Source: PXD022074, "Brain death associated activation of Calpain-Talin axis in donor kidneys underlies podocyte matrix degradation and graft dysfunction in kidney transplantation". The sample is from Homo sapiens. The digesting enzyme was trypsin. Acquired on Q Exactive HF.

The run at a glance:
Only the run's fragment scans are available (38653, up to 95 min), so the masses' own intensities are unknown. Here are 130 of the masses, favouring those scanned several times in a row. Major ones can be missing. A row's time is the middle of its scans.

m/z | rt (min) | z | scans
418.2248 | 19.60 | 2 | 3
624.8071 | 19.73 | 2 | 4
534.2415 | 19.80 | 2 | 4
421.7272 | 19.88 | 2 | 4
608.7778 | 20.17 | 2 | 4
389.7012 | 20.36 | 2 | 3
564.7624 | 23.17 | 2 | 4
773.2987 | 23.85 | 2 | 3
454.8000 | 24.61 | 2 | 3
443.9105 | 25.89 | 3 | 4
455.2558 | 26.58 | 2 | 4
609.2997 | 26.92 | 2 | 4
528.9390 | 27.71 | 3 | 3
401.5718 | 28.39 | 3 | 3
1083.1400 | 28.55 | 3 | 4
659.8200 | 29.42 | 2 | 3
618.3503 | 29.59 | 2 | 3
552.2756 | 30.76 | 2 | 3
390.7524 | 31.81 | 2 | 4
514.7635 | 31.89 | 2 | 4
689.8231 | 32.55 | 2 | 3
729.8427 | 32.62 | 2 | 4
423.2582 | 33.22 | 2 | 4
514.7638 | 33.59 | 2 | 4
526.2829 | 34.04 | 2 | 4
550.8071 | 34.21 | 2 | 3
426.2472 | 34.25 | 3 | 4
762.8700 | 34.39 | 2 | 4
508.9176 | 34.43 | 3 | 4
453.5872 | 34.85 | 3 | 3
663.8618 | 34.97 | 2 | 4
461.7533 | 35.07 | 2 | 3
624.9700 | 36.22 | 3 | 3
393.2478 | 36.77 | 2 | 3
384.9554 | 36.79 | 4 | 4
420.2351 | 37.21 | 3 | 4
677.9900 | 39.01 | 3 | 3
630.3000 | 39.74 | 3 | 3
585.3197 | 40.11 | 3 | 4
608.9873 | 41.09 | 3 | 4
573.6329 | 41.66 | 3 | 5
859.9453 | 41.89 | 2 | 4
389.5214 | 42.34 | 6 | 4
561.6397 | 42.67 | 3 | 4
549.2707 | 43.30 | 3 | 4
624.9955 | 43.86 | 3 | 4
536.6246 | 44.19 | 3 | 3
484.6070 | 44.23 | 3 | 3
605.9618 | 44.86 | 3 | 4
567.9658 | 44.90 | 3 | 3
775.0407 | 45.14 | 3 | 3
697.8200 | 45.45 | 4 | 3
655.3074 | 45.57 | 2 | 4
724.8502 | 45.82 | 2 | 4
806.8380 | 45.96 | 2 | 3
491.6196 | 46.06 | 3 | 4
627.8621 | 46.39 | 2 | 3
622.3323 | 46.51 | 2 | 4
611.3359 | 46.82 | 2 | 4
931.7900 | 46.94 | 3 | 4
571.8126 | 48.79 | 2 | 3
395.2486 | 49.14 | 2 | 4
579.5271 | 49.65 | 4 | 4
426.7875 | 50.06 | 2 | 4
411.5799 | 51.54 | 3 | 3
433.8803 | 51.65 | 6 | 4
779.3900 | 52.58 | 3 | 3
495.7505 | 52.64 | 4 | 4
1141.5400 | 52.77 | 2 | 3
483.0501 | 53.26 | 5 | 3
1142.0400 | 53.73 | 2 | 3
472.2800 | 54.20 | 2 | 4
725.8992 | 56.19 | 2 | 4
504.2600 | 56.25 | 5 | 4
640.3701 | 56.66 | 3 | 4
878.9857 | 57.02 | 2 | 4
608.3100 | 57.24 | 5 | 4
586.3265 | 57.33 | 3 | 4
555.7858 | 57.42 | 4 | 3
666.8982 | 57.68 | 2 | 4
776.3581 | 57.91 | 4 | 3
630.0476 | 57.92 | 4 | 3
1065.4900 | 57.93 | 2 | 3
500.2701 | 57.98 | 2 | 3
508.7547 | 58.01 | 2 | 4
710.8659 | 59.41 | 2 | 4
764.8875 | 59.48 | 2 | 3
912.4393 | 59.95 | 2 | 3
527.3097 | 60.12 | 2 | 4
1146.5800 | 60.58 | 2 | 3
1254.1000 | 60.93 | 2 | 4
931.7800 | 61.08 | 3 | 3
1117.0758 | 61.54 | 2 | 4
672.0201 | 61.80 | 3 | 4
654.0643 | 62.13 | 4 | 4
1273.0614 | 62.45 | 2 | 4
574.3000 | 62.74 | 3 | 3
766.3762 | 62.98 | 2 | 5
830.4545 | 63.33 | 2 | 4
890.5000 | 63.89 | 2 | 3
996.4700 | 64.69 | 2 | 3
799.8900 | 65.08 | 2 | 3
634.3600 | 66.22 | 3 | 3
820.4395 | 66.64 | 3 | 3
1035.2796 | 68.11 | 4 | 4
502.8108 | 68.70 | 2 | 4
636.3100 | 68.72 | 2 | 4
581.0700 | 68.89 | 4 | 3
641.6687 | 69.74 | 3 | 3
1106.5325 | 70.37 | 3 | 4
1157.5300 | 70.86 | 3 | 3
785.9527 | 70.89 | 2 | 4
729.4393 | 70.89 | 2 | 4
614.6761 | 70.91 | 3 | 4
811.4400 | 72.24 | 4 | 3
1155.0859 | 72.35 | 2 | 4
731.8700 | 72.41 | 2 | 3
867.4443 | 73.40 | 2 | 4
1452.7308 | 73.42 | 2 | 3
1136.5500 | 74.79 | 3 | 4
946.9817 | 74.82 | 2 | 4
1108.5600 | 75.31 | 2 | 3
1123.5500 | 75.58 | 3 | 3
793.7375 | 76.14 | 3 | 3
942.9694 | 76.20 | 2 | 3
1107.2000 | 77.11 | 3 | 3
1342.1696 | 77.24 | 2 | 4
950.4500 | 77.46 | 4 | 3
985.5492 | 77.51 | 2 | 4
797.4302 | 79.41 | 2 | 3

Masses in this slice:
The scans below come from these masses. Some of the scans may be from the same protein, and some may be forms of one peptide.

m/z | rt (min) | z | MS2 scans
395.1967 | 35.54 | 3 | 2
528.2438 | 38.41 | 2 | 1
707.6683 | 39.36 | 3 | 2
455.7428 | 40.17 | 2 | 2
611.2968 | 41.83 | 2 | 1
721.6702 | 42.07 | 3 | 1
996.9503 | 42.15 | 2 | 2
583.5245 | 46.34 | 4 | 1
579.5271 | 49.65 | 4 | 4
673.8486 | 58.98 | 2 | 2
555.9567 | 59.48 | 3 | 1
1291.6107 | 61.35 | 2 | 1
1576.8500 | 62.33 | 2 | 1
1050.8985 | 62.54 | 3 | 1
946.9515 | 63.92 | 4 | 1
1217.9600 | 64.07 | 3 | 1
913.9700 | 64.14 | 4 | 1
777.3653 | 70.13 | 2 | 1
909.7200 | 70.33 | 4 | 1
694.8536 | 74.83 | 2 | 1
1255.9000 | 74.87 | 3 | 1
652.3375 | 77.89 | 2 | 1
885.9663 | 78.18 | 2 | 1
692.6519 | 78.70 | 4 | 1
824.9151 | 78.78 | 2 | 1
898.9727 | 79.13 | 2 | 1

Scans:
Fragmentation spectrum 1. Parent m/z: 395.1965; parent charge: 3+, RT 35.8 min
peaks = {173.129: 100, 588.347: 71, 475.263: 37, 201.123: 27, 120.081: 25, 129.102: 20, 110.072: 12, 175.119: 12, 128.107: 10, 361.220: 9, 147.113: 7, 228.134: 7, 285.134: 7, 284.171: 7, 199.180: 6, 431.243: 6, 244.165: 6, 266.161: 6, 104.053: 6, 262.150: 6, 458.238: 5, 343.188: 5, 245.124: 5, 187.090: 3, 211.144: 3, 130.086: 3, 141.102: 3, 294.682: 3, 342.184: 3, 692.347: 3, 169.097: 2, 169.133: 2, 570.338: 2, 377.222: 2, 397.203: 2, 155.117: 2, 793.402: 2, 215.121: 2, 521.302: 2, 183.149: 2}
Candidates, best first:
  KMMTGGFFHK 0.99
Annotation:
  104.053 Imm-M
  110.072 Imm-H
  120.081 Imm-F
  129.102 y1-H2O
  130.086 y1-NH3
  147.113 y1
  187.090 b3-H2O++
  266.161 y2-H2O
  284.171 y2
  397.203 y7++
  431.243 y3
  692.347 y6
  793.402 y7

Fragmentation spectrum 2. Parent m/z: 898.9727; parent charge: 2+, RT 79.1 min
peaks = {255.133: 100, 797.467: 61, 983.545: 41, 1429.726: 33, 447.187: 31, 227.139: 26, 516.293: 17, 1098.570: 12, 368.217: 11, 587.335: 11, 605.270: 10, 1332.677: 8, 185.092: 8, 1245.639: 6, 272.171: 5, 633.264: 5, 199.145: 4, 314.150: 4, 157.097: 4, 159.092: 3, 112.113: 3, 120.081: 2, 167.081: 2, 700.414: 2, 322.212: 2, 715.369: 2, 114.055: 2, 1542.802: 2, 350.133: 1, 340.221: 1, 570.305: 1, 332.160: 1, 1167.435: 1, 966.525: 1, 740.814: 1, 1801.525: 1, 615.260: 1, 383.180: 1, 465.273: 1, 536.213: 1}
Candidates, best first:
  [Delta:H(2)C(2)]-IDIPSFDWPIAPFPR 0.85
Annotation:
  112.113 a1
  120.081 Imm-F
  157.097 internal PS-CO
  159.092 Imm-W
  167.081 internal PS-H2O
  185.092 internal PS
  227.139 a2
  255.133 b2
  272.171 y2
  314.150 internal PSF-H2O
  332.160 internal PSF
  340.221 a3
  350.133 internal SFD
  368.217 b3
  447.187 internal PSFD
  465.273 b4
  516.293 y4
  536.213 internal SFDW
  570.305 y5-NH3
  587.335 y5
  633.264 internal PSFDW
  700.414 y6
  715.369 y12++
  797.467 y7
  966.525 y8-NH3
  983.545 y8
  1098.570 y9
  1245.639 y10
  1332.677 y11
  1429.726 y12
  1542.802 y13

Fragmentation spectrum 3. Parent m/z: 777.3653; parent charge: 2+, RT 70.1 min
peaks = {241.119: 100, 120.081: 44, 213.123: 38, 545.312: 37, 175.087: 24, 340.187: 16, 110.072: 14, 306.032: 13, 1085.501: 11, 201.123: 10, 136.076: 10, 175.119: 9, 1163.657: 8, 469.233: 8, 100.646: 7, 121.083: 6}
Candidates, best first:
  [Delta:H(2)C(2)]-VDVEFDYDGPLMK 0.40
Annotation:
  120.081 Imm-F
  121.083 Imm-F isotope
  136.076 Imm-Y
  213.123 a2
  241.119 b2
  340.187 b3
  469.233 b4
  545.312 y5
  1085.501 y9

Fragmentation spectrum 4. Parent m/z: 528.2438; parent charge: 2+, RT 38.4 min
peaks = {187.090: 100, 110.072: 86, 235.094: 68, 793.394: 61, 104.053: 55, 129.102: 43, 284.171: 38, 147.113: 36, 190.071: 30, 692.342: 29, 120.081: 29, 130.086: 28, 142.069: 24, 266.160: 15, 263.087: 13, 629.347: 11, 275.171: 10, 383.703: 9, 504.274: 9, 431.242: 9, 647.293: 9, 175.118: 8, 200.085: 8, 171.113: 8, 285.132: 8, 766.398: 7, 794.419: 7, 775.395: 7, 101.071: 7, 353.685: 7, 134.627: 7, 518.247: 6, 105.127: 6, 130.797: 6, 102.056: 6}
Compared with scan 1, the neutral mass is about 128.09 Da lighter. Shared peaks include scan 1's y1, y2, y3, y6 and y7.
Candidates, best first:
  MMTGGFFHK 0.99
Annotation:
  104.053 Imm-M
  110.072 Imm-H
  120.081 Imm-F
  129.102 y1-H2O
  130.086 y1-NH3
  147.113 y1
  235.094 a2
  263.087 b2
  266.160 y2-H2O
  284.171 y2
  285.132 internal FH
  431.242 y3
  692.342 y6
  775.395 y7-H2O
  793.394 y7

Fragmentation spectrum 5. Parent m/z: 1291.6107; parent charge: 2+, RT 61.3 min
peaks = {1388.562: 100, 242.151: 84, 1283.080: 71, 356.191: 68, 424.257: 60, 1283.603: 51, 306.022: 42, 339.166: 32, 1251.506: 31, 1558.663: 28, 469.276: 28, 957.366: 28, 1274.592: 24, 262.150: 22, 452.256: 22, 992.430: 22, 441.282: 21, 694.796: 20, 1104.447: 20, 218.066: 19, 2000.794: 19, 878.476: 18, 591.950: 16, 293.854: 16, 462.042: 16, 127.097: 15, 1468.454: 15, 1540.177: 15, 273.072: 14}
Candidates, best first:
  QLNIIQNAEAVHFFC[Carbamidomethyl]NYEESR 0.90
Annotation:
  242.151 b2
  262.150 y2
  339.166 b3-NH3
  356.191 b3
  441.282 a4
  452.256 b4-NH3
  469.276 b4
  694.796 y10++
  878.476 b8-NH3
  957.366 y7
  992.430 y16-NH3++
  1104.447 y8
  1251.506 y9
  1283.080 precursor-NH3++
  1388.562 y10
  1558.663 y12

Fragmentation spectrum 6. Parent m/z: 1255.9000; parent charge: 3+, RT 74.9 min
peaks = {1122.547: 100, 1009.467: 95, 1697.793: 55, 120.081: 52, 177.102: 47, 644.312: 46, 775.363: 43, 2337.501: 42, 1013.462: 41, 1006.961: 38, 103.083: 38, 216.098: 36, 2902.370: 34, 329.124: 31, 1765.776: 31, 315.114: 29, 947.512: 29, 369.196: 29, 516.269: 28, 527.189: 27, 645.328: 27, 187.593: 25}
Candidates, best first:
  GFSQEELETC[Carbamidomethyl]M[Oxidation]INQAPGC[Carbamidomethyl]PDYSILSFMGAFHGR 0.55
Annotation:
  120.081 Imm-F
  177.102 a2
  216.098 internal SQ
  369.196 y3
  516.269 y4
  527.189 internal PGC[Carbamidomethyl]PD
  775.363 y7
  1009.467 y9
  1122.547 y10
  1697.793 y15

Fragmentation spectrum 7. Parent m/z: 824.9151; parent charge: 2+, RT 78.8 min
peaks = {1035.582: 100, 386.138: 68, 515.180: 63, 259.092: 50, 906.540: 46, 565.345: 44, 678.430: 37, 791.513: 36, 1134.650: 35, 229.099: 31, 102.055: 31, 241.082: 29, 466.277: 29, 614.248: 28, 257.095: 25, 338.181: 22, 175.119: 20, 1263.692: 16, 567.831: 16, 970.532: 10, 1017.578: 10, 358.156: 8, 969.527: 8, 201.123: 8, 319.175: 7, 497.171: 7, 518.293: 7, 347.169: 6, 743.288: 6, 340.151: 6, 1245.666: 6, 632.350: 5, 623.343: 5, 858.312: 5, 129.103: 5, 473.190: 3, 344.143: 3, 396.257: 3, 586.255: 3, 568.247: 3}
Candidates, best first:
  C[Pyro-carbamidomethyl]LEEVEDLIVKYR 0.75
Annotation:
  102.055 Imm-E
  175.119 y1
  229.099 a2
  241.082 internal EE-H2O
  257.095 b2
  259.092 internal EE
  338.181 y2
  344.143 internal VED
  386.138 b3
  396.257 y6++
  466.277 y3
  473.190 internal EVED
  497.171 b4-H2O
  515.180 b4
  518.293 y8++
  565.345 y4
  567.831 y9++
  586.255 a5
  614.248 b5
  623.343 y10-H2O++
  632.350 y10++
  678.430 y5
  743.288 b6
  791.513 y6
  858.312 b7
  906.540 y7
  1017.578 y8-H2O
  1035.582 y8
  1134.650 y9
  1263.692 y10

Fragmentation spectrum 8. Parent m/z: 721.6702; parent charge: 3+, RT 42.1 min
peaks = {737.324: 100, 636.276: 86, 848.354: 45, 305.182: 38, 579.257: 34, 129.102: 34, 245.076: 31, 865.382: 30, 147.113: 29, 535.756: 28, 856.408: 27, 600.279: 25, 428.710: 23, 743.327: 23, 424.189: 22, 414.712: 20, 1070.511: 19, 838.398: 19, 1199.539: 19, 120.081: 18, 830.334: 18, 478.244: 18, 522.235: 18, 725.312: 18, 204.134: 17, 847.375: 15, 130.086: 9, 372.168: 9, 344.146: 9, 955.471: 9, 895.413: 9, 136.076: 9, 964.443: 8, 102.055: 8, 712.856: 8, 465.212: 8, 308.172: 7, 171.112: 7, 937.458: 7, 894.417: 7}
Candidates, best first:
  [Acetyl]-KHGC[Carbamidomethyl]AFLVDEVQTGGGC[Carbamidomethyl]TGK 0.90
Annotation:
  102.055 Imm-E
  120.081 Imm-F
  129.102 y1-H2O
  130.086 y1-NH3
  147.113 y1
  171.112 b1
  204.134 y2
  245.076 internal DE
  305.182 y3
  308.172 b2
  344.146 internal VDE
  372.168 b6++
  424.189 y9-H2O++
  428.710 b7++
  465.212 y4
  478.244 b8++
  522.235 y5
  535.756 b9++
  579.257 y6
  600.279 b10++
  636.276 y7
  725.312 b6-H2O
  737.324 y8
  743.327 b6
  838.398 b7-H2O
  847.375 y9-H2O
  848.354 y9-NH3
  856.408 b7
  865.382 y9
  964.443 y10
  1070.511 b9
  1199.539 b10

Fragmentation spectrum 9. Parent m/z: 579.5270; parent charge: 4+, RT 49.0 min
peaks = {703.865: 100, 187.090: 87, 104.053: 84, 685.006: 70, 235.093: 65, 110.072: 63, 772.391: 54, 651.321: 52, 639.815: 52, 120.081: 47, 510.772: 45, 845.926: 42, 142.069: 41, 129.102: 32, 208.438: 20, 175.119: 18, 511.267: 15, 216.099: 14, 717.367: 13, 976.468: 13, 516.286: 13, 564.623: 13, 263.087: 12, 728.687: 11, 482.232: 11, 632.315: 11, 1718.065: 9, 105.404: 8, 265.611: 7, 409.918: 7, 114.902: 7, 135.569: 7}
Candidates, best first:
  MMTGGFFHKEEFRPNAPYR 0.99
Annotation:
  104.053 Imm-M
  110.072 Imm-H
  120.081 Imm-F
  175.119 y1
  216.099 internal TGG
  235.093 a2
  263.087 b2
  510.772 y8++
  632.315 y15+++
  639.815 y10++
  651.321 y16+++
  685.006 y17+++
  703.865 y11++
  717.367 y6
  728.687 y18+++
  772.391 y12++
  845.926 y13++

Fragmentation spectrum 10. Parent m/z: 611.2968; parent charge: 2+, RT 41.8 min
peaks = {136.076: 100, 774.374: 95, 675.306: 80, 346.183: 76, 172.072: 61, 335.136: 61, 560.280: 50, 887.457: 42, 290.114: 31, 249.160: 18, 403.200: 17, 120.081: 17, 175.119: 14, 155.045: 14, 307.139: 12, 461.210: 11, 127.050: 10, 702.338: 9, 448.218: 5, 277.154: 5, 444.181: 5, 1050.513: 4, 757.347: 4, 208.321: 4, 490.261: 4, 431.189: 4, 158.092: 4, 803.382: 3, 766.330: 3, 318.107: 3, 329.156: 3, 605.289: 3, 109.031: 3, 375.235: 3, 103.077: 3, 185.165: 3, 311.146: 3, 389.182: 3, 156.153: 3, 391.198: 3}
Candidates, best first:
  GNYLVDVDGNR 0.99
Annotation:
  136.076 Imm-Y
  155.045 b2-NH3
  158.092 y1-NH3
  172.072 b2
  175.119 y1
  249.160 internal YL-CO
  277.154 internal YL
  307.139 a3
  318.107 b3-NH3
  329.156 y3-NH3
  335.136 b3
  346.183 y3
  391.198 internal NYL
  431.189 b4-NH3
  444.181 y4-NH3
  448.218 b4
  461.210 y4
  560.280 y5
  675.306 y6
  757.347 y7-NH3
  774.374 y7
  887.457 y8
  1050.513 y9
Probable second peptide in the scan: GRGTFC[Carbamidomethyl]SFDTPDDSIR, 3+, precursor 610.94. Ions: y3 375.235, y4 490.261, y5 605.289, y6 702.338, b7 766.330

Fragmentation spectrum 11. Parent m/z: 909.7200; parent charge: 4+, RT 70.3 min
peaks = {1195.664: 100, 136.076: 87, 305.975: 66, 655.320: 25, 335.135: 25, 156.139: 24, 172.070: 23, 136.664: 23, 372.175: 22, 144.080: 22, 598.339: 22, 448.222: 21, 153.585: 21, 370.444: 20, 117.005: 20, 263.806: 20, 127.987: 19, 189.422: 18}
Candidates, best first:
  GNYLVDVDGNRMLDLYSQISSVPIGYSHPALLK isolated at M+1 0.45
  GNYLVDVDGN[Deamidated]RMLDLYSQISSVPIGYSHPALLK 0.10
Annotation, taking the likeliest candidate:
  136.076 Imm-Y
  172.070 b2
  335.135 b3
  448.222 b4
  598.339 y11++
  1195.664 y11

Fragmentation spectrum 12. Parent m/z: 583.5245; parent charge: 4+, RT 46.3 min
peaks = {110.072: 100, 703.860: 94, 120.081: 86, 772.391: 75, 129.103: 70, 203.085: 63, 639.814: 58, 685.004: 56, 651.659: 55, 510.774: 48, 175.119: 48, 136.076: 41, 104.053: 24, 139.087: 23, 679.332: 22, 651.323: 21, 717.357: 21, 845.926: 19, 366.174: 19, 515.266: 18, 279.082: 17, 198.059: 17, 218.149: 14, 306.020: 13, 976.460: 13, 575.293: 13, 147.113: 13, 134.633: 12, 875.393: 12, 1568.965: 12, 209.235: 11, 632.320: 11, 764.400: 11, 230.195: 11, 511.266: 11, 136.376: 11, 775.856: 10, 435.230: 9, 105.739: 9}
Against scan 9, the neutral mass is about 15.99 Da heavier. Shared peaks include scan 9's y8++, y10++, y11++, y12++, y13++, y15+++, y16+++ and y17+++. Moved by the same mass: that scan's b2 to 279.082.
Candidates, best first:
  M[Oxidation]MTGGFFHKEEFRPNAPYR 0.65
  MM[Oxidation]TGGFFHKEEFRPNAPYR 0.30
Annotation, taking the likeliest candidate:
  104.053 Imm-M
  110.072 Imm-H
  120.081 Imm-F
  136.076 Imm-Y
  175.119 y1
  279.082 b2
  435.230 y3
  510.774 y8++
  515.266 y12+++
  575.293 y9++
  632.320 y15+++
  639.814 y10++
  651.323 y16+++
  685.004 y17+++
  703.860 y11++
  772.391 y12++
  845.926 y13++

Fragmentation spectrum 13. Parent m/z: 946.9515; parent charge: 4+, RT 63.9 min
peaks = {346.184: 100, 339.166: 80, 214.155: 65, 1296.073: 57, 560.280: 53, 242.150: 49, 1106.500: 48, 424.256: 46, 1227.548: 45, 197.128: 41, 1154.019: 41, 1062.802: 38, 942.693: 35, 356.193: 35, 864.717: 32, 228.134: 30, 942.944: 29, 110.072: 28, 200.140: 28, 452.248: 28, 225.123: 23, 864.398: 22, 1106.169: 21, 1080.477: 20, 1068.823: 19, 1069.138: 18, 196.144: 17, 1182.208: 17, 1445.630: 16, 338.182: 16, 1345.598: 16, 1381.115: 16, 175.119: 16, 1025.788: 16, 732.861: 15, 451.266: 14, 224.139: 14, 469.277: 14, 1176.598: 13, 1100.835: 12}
Compared with scan 5, this peptide measures about 1202.57 Da heavier. The peaks in common include that scan's b2, b3 and b4. Moved by the same mass, divided by the ion's charge: scan 5's y10++ to 1296.073 (y21++ here).
Candidates, best first:
  QLNIIQNAEAVHFFC[Carbamidomethyl]NYEESRGNYLVDVDGNR 0.90
Annotation:
  110.072 Imm-H
  175.119 y1
  200.140 internal LN-CO
  214.155 a2
  224.139 b2-H2O
  225.123 b2-NH3
  228.134 internal LN
  242.150 b2
  338.182 b3-H2O
  339.166 b3-NH3
  346.184 y3
  356.193 b3
  451.266 b4-H2O
  452.248 b4-NH3
  469.277 b4
  560.280 y5
  732.861 y13++
  864.398 y21+++
  942.693 precursor-NH3++++
  942.944 precursor-NH3++++ isotope
  1025.788 y26+++
  1080.477 y18++
  1106.169 y28+++
  1106.500 y28+++ isotope
  1154.019 y19++
  1227.548 y20++
  1296.073 y21++
  1345.598 y22++
  1381.115 y23++
  1445.630 y24++

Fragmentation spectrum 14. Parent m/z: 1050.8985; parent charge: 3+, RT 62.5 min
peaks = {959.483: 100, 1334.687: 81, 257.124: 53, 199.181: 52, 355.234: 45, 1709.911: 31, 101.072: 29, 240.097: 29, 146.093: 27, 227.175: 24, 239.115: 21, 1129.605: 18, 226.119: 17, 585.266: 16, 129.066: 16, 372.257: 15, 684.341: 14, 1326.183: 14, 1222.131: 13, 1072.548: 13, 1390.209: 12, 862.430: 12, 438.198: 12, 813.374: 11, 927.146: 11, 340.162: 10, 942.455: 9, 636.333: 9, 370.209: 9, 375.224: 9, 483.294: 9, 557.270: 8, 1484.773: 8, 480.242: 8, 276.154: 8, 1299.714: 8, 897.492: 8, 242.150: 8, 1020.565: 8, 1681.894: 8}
Candidates, best first:
  LIQQPQNASMFVNRPALGILPPENFVEK 0.90
Annotation:
  101.072 Imm-Q
  199.181 a2
  226.119 internal QP
  227.175 b2
  242.150 internal IQ
  257.124 internal QQ
  276.154 y2
  340.162 internal PQN
  355.234 b3
  370.209 internal IQQ
  375.224 y3
  438.198 internal PPEN
  480.242 y8++
  483.294 b4
  585.266 internal PPENF
  636.333 y5
  862.430 y7
  897.492 y16++
  942.455 y8-NH3
  959.483 y8
  1020.565 y18++
  1072.548 y9
  1129.605 y20++
  1222.131 y22++
  1326.183 y24-NH3++
  1334.687 y24++
  1390.209 y25-NH3++

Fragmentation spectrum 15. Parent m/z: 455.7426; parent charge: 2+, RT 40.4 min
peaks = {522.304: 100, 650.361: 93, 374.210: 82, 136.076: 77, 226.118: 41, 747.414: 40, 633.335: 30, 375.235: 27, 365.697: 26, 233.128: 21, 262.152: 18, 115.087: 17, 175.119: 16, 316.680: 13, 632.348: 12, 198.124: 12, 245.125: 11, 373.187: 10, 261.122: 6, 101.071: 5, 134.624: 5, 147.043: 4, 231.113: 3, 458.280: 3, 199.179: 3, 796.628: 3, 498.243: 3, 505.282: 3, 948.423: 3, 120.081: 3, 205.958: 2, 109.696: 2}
Candidates, best first:
  YPQFISR 0.99
Annotation:
  101.071 Imm-Q
  120.081 Imm-F
  136.076 Imm-Y
  175.119 y1
  198.124 internal PQ-CO
  226.118 internal PQ
  233.128 a2
  245.125 y2-NH3
  261.122 b2
  262.152 y2
  316.680 y5-H2O++
  365.697 y6-NH3++
  373.187 internal PQF
  374.210 y6++
  375.235 y3
  505.282 y4-NH3
  522.304 y4
  632.348 y5-H2O
  633.335 y5-NH3
  650.361 y5
  747.414 y6

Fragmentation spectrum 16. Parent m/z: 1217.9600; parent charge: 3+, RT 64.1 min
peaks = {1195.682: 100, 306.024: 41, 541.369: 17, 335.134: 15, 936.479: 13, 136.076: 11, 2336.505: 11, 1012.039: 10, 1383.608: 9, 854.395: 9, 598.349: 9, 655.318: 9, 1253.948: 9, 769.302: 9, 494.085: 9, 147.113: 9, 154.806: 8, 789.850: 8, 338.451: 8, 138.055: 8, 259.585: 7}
Candidates, best first:
  GNYLVDVDGNRM[Oxidation]LDLYSQISSVPIGYSHPALLK isolated at M+1 0.55
Annotation:
  136.076 Imm-Y
  147.113 y1
  335.134 b3
  541.369 y5
  598.349 y11++
  655.318 internal PIGYSH
  789.850 b14++
  1195.682 y11

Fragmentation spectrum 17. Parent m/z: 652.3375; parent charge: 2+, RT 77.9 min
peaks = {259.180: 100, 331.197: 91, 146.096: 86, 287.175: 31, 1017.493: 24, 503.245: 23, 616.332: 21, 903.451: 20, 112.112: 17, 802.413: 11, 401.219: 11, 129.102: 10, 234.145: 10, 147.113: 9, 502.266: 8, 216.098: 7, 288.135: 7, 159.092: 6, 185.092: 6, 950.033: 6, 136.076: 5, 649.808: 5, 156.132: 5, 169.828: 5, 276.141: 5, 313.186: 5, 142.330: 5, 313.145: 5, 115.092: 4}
Candidates, best first:
  [Delta:H(2)C(2)]-IFNTWLGDPSK 0.85
Annotation:
  112.112 a1
  129.102 y1-H2O
  147.113 y1
  159.092 Imm-W
  185.092 internal PS
  216.098 internal NT
  234.145 y2
  259.180 a2
  287.175 b2
  288.135 internal TW
  313.186 y3-H2O
  331.197 y3
  401.219 b3
  502.266 b4
  503.245 y5
  616.332 y6
  802.413 y7
  903.451 y8
  1017.493 y9

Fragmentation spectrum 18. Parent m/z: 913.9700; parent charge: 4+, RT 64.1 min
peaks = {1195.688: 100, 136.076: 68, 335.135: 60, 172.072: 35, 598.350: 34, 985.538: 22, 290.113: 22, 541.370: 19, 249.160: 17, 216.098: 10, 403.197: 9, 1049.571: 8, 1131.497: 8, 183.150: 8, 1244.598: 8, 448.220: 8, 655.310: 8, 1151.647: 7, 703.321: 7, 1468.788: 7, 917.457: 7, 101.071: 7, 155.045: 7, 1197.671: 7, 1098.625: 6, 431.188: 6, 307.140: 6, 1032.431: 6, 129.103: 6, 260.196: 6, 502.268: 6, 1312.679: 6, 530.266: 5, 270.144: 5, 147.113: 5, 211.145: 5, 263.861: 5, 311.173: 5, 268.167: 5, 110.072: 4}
Candidates, best first:
  GNYLVDVDGNRM[Oxidation]LDLYSQISSVPIGYSHPALLK isolated at M+2 0.70
  GNYLVDVDGN[Deamidated]RM[Oxidation]LDLYSQISSVPIGYSHPALLK isolated at M+1 0.15
Annotation, taking the likeliest candidate:
  101.071 Imm-Q
  110.072 Imm-H
  129.103 y1-H2O
  136.076 Imm-Y
  147.113 y1
  155.045 b2-NH3
  172.072 b2
  183.150 internal PI-CO
  211.145 internal PI
  216.098 internal SQ
  260.196 y2
  268.167 internal PIG
  307.140 a3
  335.135 b3
  431.188 b4-NH3
  448.220 b4
  530.266 b5-NH3
  541.370 y5
  598.350 y11++
  985.538 y9
  1098.625 y10
  1195.688 y11
  1468.788 y14

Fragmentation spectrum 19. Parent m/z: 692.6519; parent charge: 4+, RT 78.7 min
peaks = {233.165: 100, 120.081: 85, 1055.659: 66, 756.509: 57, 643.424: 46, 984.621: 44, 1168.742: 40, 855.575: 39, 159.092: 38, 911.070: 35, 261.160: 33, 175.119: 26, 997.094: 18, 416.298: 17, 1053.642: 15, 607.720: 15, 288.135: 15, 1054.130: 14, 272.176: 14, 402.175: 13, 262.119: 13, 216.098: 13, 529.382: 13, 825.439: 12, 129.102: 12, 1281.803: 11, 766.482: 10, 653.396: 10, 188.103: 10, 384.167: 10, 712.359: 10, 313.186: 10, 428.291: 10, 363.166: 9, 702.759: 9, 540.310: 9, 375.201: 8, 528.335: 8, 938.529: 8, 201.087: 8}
Candidates, best first:
  IFNTWLGDPSKNLLLAEVINIIKR 0.99
Annotation:
  120.081 Imm-F
  159.092 Imm-W
  175.119 y1
  188.103 internal NT-CO
  201.087 internal AE
  216.098 internal NT
  233.165 a2
  261.160 b2
  262.119 internal FN
  288.135 internal TW
  313.186 internal PSK
  363.166 internal FNT
  375.201 b3
  384.167 internal NTW-H2O
  402.175 internal NTW
  416.298 y3
  428.291 y7++
  528.335 y9++
  529.382 y4
  540.310 internal PSKNL
  607.720 y16+++
  643.424 y5
  653.396 internal PSKNLL
  702.759 y19+++
  756.509 y6
  855.575 y7
  911.070 y16++
  984.621 y8
  997.094 y18++
  1053.642 y19++
  1055.659 y9
  1168.742 y10

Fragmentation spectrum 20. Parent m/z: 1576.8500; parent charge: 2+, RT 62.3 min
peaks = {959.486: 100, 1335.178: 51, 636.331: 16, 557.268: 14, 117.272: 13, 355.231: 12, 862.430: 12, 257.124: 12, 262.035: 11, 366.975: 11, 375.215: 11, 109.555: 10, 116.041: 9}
Candidates, best first:
  LIQQPQNASMFVNRPALGILPPENFVEK isolated at M+2 0.40
  LIQQPQNASMFVN[Deamidated]RPALGILPPENFVEK isolated at M+1 0.05
  LIQQPQN[Deamidated]ASMFVNRPALGILPPENFVEK isolated at M+1 0.05
Annotation, taking the likeliest candidate:
  257.124 internal QQ
  355.231 b3
  636.331 y5
  862.430 y7
  959.486 y8

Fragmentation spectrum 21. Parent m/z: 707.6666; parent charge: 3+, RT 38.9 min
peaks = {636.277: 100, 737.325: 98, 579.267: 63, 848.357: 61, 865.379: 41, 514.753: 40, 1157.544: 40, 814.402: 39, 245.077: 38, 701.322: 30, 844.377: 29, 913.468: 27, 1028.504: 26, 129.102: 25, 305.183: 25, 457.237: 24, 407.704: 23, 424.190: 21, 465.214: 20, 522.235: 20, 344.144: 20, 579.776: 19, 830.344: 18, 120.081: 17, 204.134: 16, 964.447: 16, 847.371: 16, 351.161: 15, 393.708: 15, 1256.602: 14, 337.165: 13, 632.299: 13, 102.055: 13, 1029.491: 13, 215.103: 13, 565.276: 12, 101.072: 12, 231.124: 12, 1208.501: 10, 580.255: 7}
Compared with scan 8, the neutral mass is about 42.01 Da lighter. The peaks in common include scan 8's y3, y4, y5, y6, y7, y8, y9 and y10. Moved by the same mass, divided by the ion's charge: scan 8's b6 to 701.322, b6++ to 351.161, b7 to 814.402, b7++ to 407.704, b8++ to 457.237.
Candidates, best first:
  KHGC[Carbamidomethyl]AFLVDEVQTGGGC[Carbamidomethyl]TGK 0.99
Annotation:
  101.072 Imm-Q
  102.055 Imm-E
  120.081 Imm-F
  129.102 y1-H2O
  204.134 y2
  215.103 internal VD
  245.077 internal DE
  305.183 y3
  344.144 internal VDE
  351.161 b6++
  407.704 b7++
  424.190 y9-H2O++
  457.237 b8++
  465.214 y4
  514.753 b9++
  522.235 y5
  579.267 y6
  636.277 y7
  701.322 b6
  737.325 y8
  814.402 b7
  847.371 y9-H2O
  848.357 y9-NH3
  865.379 y9
  913.468 b8
  964.447 y10
  1028.504 b9
  1157.544 b10
  1208.501 y12
  1256.602 b11

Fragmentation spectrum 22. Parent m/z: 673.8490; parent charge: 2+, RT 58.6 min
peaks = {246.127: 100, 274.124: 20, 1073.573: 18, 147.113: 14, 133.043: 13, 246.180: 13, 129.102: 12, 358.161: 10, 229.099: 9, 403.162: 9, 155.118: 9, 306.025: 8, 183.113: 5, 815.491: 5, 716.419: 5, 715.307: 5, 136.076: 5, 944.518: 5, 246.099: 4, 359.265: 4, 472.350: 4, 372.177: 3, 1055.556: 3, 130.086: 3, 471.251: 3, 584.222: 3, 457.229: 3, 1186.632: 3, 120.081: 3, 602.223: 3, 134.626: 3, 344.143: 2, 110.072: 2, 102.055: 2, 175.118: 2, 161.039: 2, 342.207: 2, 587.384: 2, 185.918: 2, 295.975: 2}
Candidates, best first:
  C[Carbamidomethyl]LEEVEDLIVK 0.99
Annotation:
  102.055 Imm-E
  129.102 y1-H2O
  130.086 y1-NH3
  133.043 a1
  147.113 y1
  246.127 a2
  246.180 y2
  274.124 b2
  344.143 internal VED
  358.161 internal EEV
  359.265 y3
  372.177 internal LEE
  403.162 b3
  457.229 internal VEDL
  472.350 y4
  587.384 y5
  716.419 y6
  815.491 y7
  944.518 y8
  1055.556 y9-H2O
  1073.573 y9

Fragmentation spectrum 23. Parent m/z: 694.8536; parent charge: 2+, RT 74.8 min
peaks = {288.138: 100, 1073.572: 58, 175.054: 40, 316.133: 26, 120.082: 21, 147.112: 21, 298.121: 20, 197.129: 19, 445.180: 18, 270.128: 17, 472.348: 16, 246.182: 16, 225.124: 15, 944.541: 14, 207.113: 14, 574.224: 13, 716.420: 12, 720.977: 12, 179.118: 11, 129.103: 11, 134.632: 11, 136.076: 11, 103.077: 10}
Compared with scan 22, this peptide measures about 42.01 Da heavier. Shared peaks include scan 22's y1, y2, y4, y6 and y9. Shifted by that mass: scan 22's b2 to 316.133, b3 to 445.180.
Candidates, best first:
  [Acetyl]-C[Carbamidomethyl]LEEVEDLIVK 0.90
Annotation:
  129.103 y1-H2O
  147.112 y1
  175.054 a1
  246.182 y2
  288.138 a2
  298.121 b2-H2O
  316.133 b2
  445.180 b3
  472.348 y4
  574.224 b4
  716.420 y6
  944.541 y8
  1073.572 y9

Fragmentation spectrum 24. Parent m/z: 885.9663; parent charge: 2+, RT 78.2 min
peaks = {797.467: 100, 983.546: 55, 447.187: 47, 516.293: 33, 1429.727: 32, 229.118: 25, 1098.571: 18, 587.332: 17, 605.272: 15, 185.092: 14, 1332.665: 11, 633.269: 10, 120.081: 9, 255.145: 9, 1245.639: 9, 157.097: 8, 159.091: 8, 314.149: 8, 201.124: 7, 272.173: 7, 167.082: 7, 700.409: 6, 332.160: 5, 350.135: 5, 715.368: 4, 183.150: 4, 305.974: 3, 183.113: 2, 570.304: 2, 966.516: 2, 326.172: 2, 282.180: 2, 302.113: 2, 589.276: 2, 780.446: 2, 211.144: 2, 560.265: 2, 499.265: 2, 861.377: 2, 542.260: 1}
Relative to scan 2, this peptide measures about 26.01 Da lighter. Shared peaks include scan 2's y6, y7, y8, y9, y10, y11, y12 and y12++. Moved by the same mass: that scan's b2 to 229.118.
Candidates, best first:
  IDIPSFDWPIAPFPR 0.99
Annotation:
  120.081 Imm-F
  157.097 internal PS-CO
  159.091 Imm-W
  167.082 internal PS-H2O
  183.150 internal IP-CO
  185.092 internal PS
  201.124 a2
  211.144 internal IP
  229.118 b2
  255.145 y2-NH3
  272.173 y2
  282.180 internal PIA
  302.113 internal DW
  314.149 internal PSF-H2O
  326.172 internal DIP
  332.160 internal PSF
  350.135 internal SFD
  447.187 internal PSFD
  499.265 y4-NH3
  516.293 y4
  570.304 y5-NH3
  587.332 y5
  633.269 internal PSFDW
  700.409 y6
  715.368 y12++
  780.446 y7-NH3
  797.467 y7
  966.516 y8-NH3
  983.546 y8
  1098.571 y9
  1245.639 y10
  1332.665 y11
  1429.727 y12

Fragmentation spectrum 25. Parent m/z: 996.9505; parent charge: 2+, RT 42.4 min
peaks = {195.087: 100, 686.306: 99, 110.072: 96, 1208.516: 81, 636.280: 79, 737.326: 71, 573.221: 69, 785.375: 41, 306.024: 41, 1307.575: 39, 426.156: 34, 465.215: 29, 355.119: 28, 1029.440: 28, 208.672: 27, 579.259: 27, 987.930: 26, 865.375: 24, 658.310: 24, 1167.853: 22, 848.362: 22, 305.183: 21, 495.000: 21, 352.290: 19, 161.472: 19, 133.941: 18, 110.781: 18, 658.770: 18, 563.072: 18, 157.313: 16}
Against scan 21, this peptide measures about 128.09 Da lighter. Recurring here: that scan's y3, y4, y6, y7, y8, y9 and y12. Shifted by that mass: scan 21's b6 to 573.221 (b5 here), b7 to 686.306 (b6 here), b8 to 785.375 (b7 here), b10 to 1029.440 (b9 here).
Candidates, best first:
  HGC[Carbamidomethyl]AFLVDEVQTGGGC[Carbamidomethyl]TGK 0.99
Annotation:
  110.072 Imm-H
  195.087 b2
  305.183 y3
  355.119 b3
  426.156 b4
  465.215 y4
  573.221 b5
  579.259 y6
  636.280 y7
  658.310 a6
  686.306 b6
  737.326 y8
  785.375 b7
  848.362 y9-NH3
  865.375 y9
  987.930 precursor-H2O++
  1029.440 b9
  1208.516 y12
  1307.575 y13

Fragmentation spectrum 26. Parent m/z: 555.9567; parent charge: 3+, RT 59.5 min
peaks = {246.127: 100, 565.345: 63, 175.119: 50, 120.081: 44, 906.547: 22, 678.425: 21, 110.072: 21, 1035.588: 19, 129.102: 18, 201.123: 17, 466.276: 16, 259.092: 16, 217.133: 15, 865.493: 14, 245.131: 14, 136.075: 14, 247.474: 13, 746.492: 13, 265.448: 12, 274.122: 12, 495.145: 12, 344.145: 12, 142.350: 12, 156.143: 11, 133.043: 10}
Against scan 22, the neutral mass is about 319.16 Da heavier. Recurring here: that scan's b2. Shifted by that mass: scan 22's y1 to 466.276 (y3 here), y2 to 565.345 (y4 here), y3 to 678.425 (y5 here), y5 to 906.547 (y7 here), y6 to 1035.588 (y8 here).
Candidates, best first:
  C[Carbamidomethyl]LEEVEDLIVKYR 0.99
Annotation:
  133.043 a1
  136.075 Imm-Y
  175.119 y1
  246.127 a2
  259.092 internal EE
  274.122 b2
  344.145 internal VED
  466.276 y3
  565.345 y4
  678.425 y5
  906.547 y7
  1035.588 y8

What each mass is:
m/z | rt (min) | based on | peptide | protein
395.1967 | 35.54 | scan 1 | KMMTGGFFHK | ABAT
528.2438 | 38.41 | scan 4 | MMTGGFFHK | ABAT
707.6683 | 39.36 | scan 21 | KHGC[Carbamidomethyl]AFLVDEVQTGGGC[Carbamidomethyl]TGK | ABAT
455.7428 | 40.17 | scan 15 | YPQFISR | ABAT
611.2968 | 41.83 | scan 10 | GNYLVDVDGNR | ABAT
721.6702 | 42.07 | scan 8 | [Acetyl]-KHGC[Carbamidomethyl]AFLVDEVQTGGGC[Carbamidomethyl]TGK | ABAT
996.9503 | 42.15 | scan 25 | HGC[Carbamidomethyl]AFLVDEVQTGGGC[Carbamidomethyl]TGK | ABAT
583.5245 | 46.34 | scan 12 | M[Oxidation]MTGGFFHKEEFRPNAPYR (site uncertain) | ABAT
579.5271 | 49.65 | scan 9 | MMTGGFFHKEEFRPNAPYR | ABAT
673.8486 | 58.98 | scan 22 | C[Carbamidomethyl]LEEVEDLIVK | ABAT
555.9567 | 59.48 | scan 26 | C[Carbamidomethyl]LEEVEDLIVKYR | ABAT
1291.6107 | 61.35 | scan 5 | QLNIIQNAEAVHFFC[Carbamidomethyl]NYEESR | ABAT
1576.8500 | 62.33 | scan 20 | LIQQPQNASMFVNRPALGILPPENFVEK isolated at M+2 (only a guess) | ABAT, if the peptide is right
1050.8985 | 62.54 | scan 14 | LIQQPQNASMFVNRPALGILPPENFVEK | ABAT
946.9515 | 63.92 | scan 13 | QLNIIQNAEAVHFFC[Carbamidomethyl]NYEESRGNYLVDVDGNR | ABAT
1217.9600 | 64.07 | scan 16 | GNYLVDVDGNRM[Oxidation]LDLYSQISSVPIGYSHPALLK isolated at M+1 (uncertain) | ABAT, if the peptide is right
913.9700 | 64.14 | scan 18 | GNYLVDVDGNRM[Oxidation]LDLYSQISSVPIGYSHPALLK isolated at M+2 (uncertain) | ABAT
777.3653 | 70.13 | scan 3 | [Delta:H(2)C(2)]-VDVEFDYDGPLMK (only a guess) | ABAT, if the peptide is right
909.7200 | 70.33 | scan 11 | GNYLVDVDGNRMLDLYSQISSVPIGYSHPALLK isolated at M+1 (only a guess) | ABAT, if the peptide is right
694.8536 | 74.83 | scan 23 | [Acetyl]-C[Carbamidomethyl]LEEVEDLIVK | ABAT
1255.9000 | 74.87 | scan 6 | GFSQEELETC[Carbamidomethyl]M[Oxidation]INQAPGC[Carbamidomethyl]PDYSILSFMGAFHGR (uncertain) | ABAT, if the peptide is right
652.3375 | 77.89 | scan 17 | [Delta:H(2)C(2)]-IFNTWLGDPSK | ABAT
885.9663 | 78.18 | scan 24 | IDIPSFDWPIAPFPR | ABAT
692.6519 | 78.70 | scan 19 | IFNTWLGDPSKNLLLAEVINIIKR | ABAT
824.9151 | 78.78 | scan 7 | C[Pyro-carbamidomethyl]LEEVEDLIVKYR (uncertain) | ABAT, if the peptide is right
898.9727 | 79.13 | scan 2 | [Delta:H(2)C(2)]-IDIPSFDWPIAPFPR | ABAT

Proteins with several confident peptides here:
- Scans 1, 2, 4, 5, 8, 9, 10, 12, 13, 14, 15, 17, 18, 19, 21, 22, 23, 24, 25 and 26: 16 peptides of 4-aminobutyrate aminotransferase, mitochondrial (ABAT, P80404). These scans cover residues 61-142, 236-250, 269-281, 318-337, 358-401 and 426-432 of its 500 residues. Scans 3, 6, 7, 11, 16 and 20 may belong here too.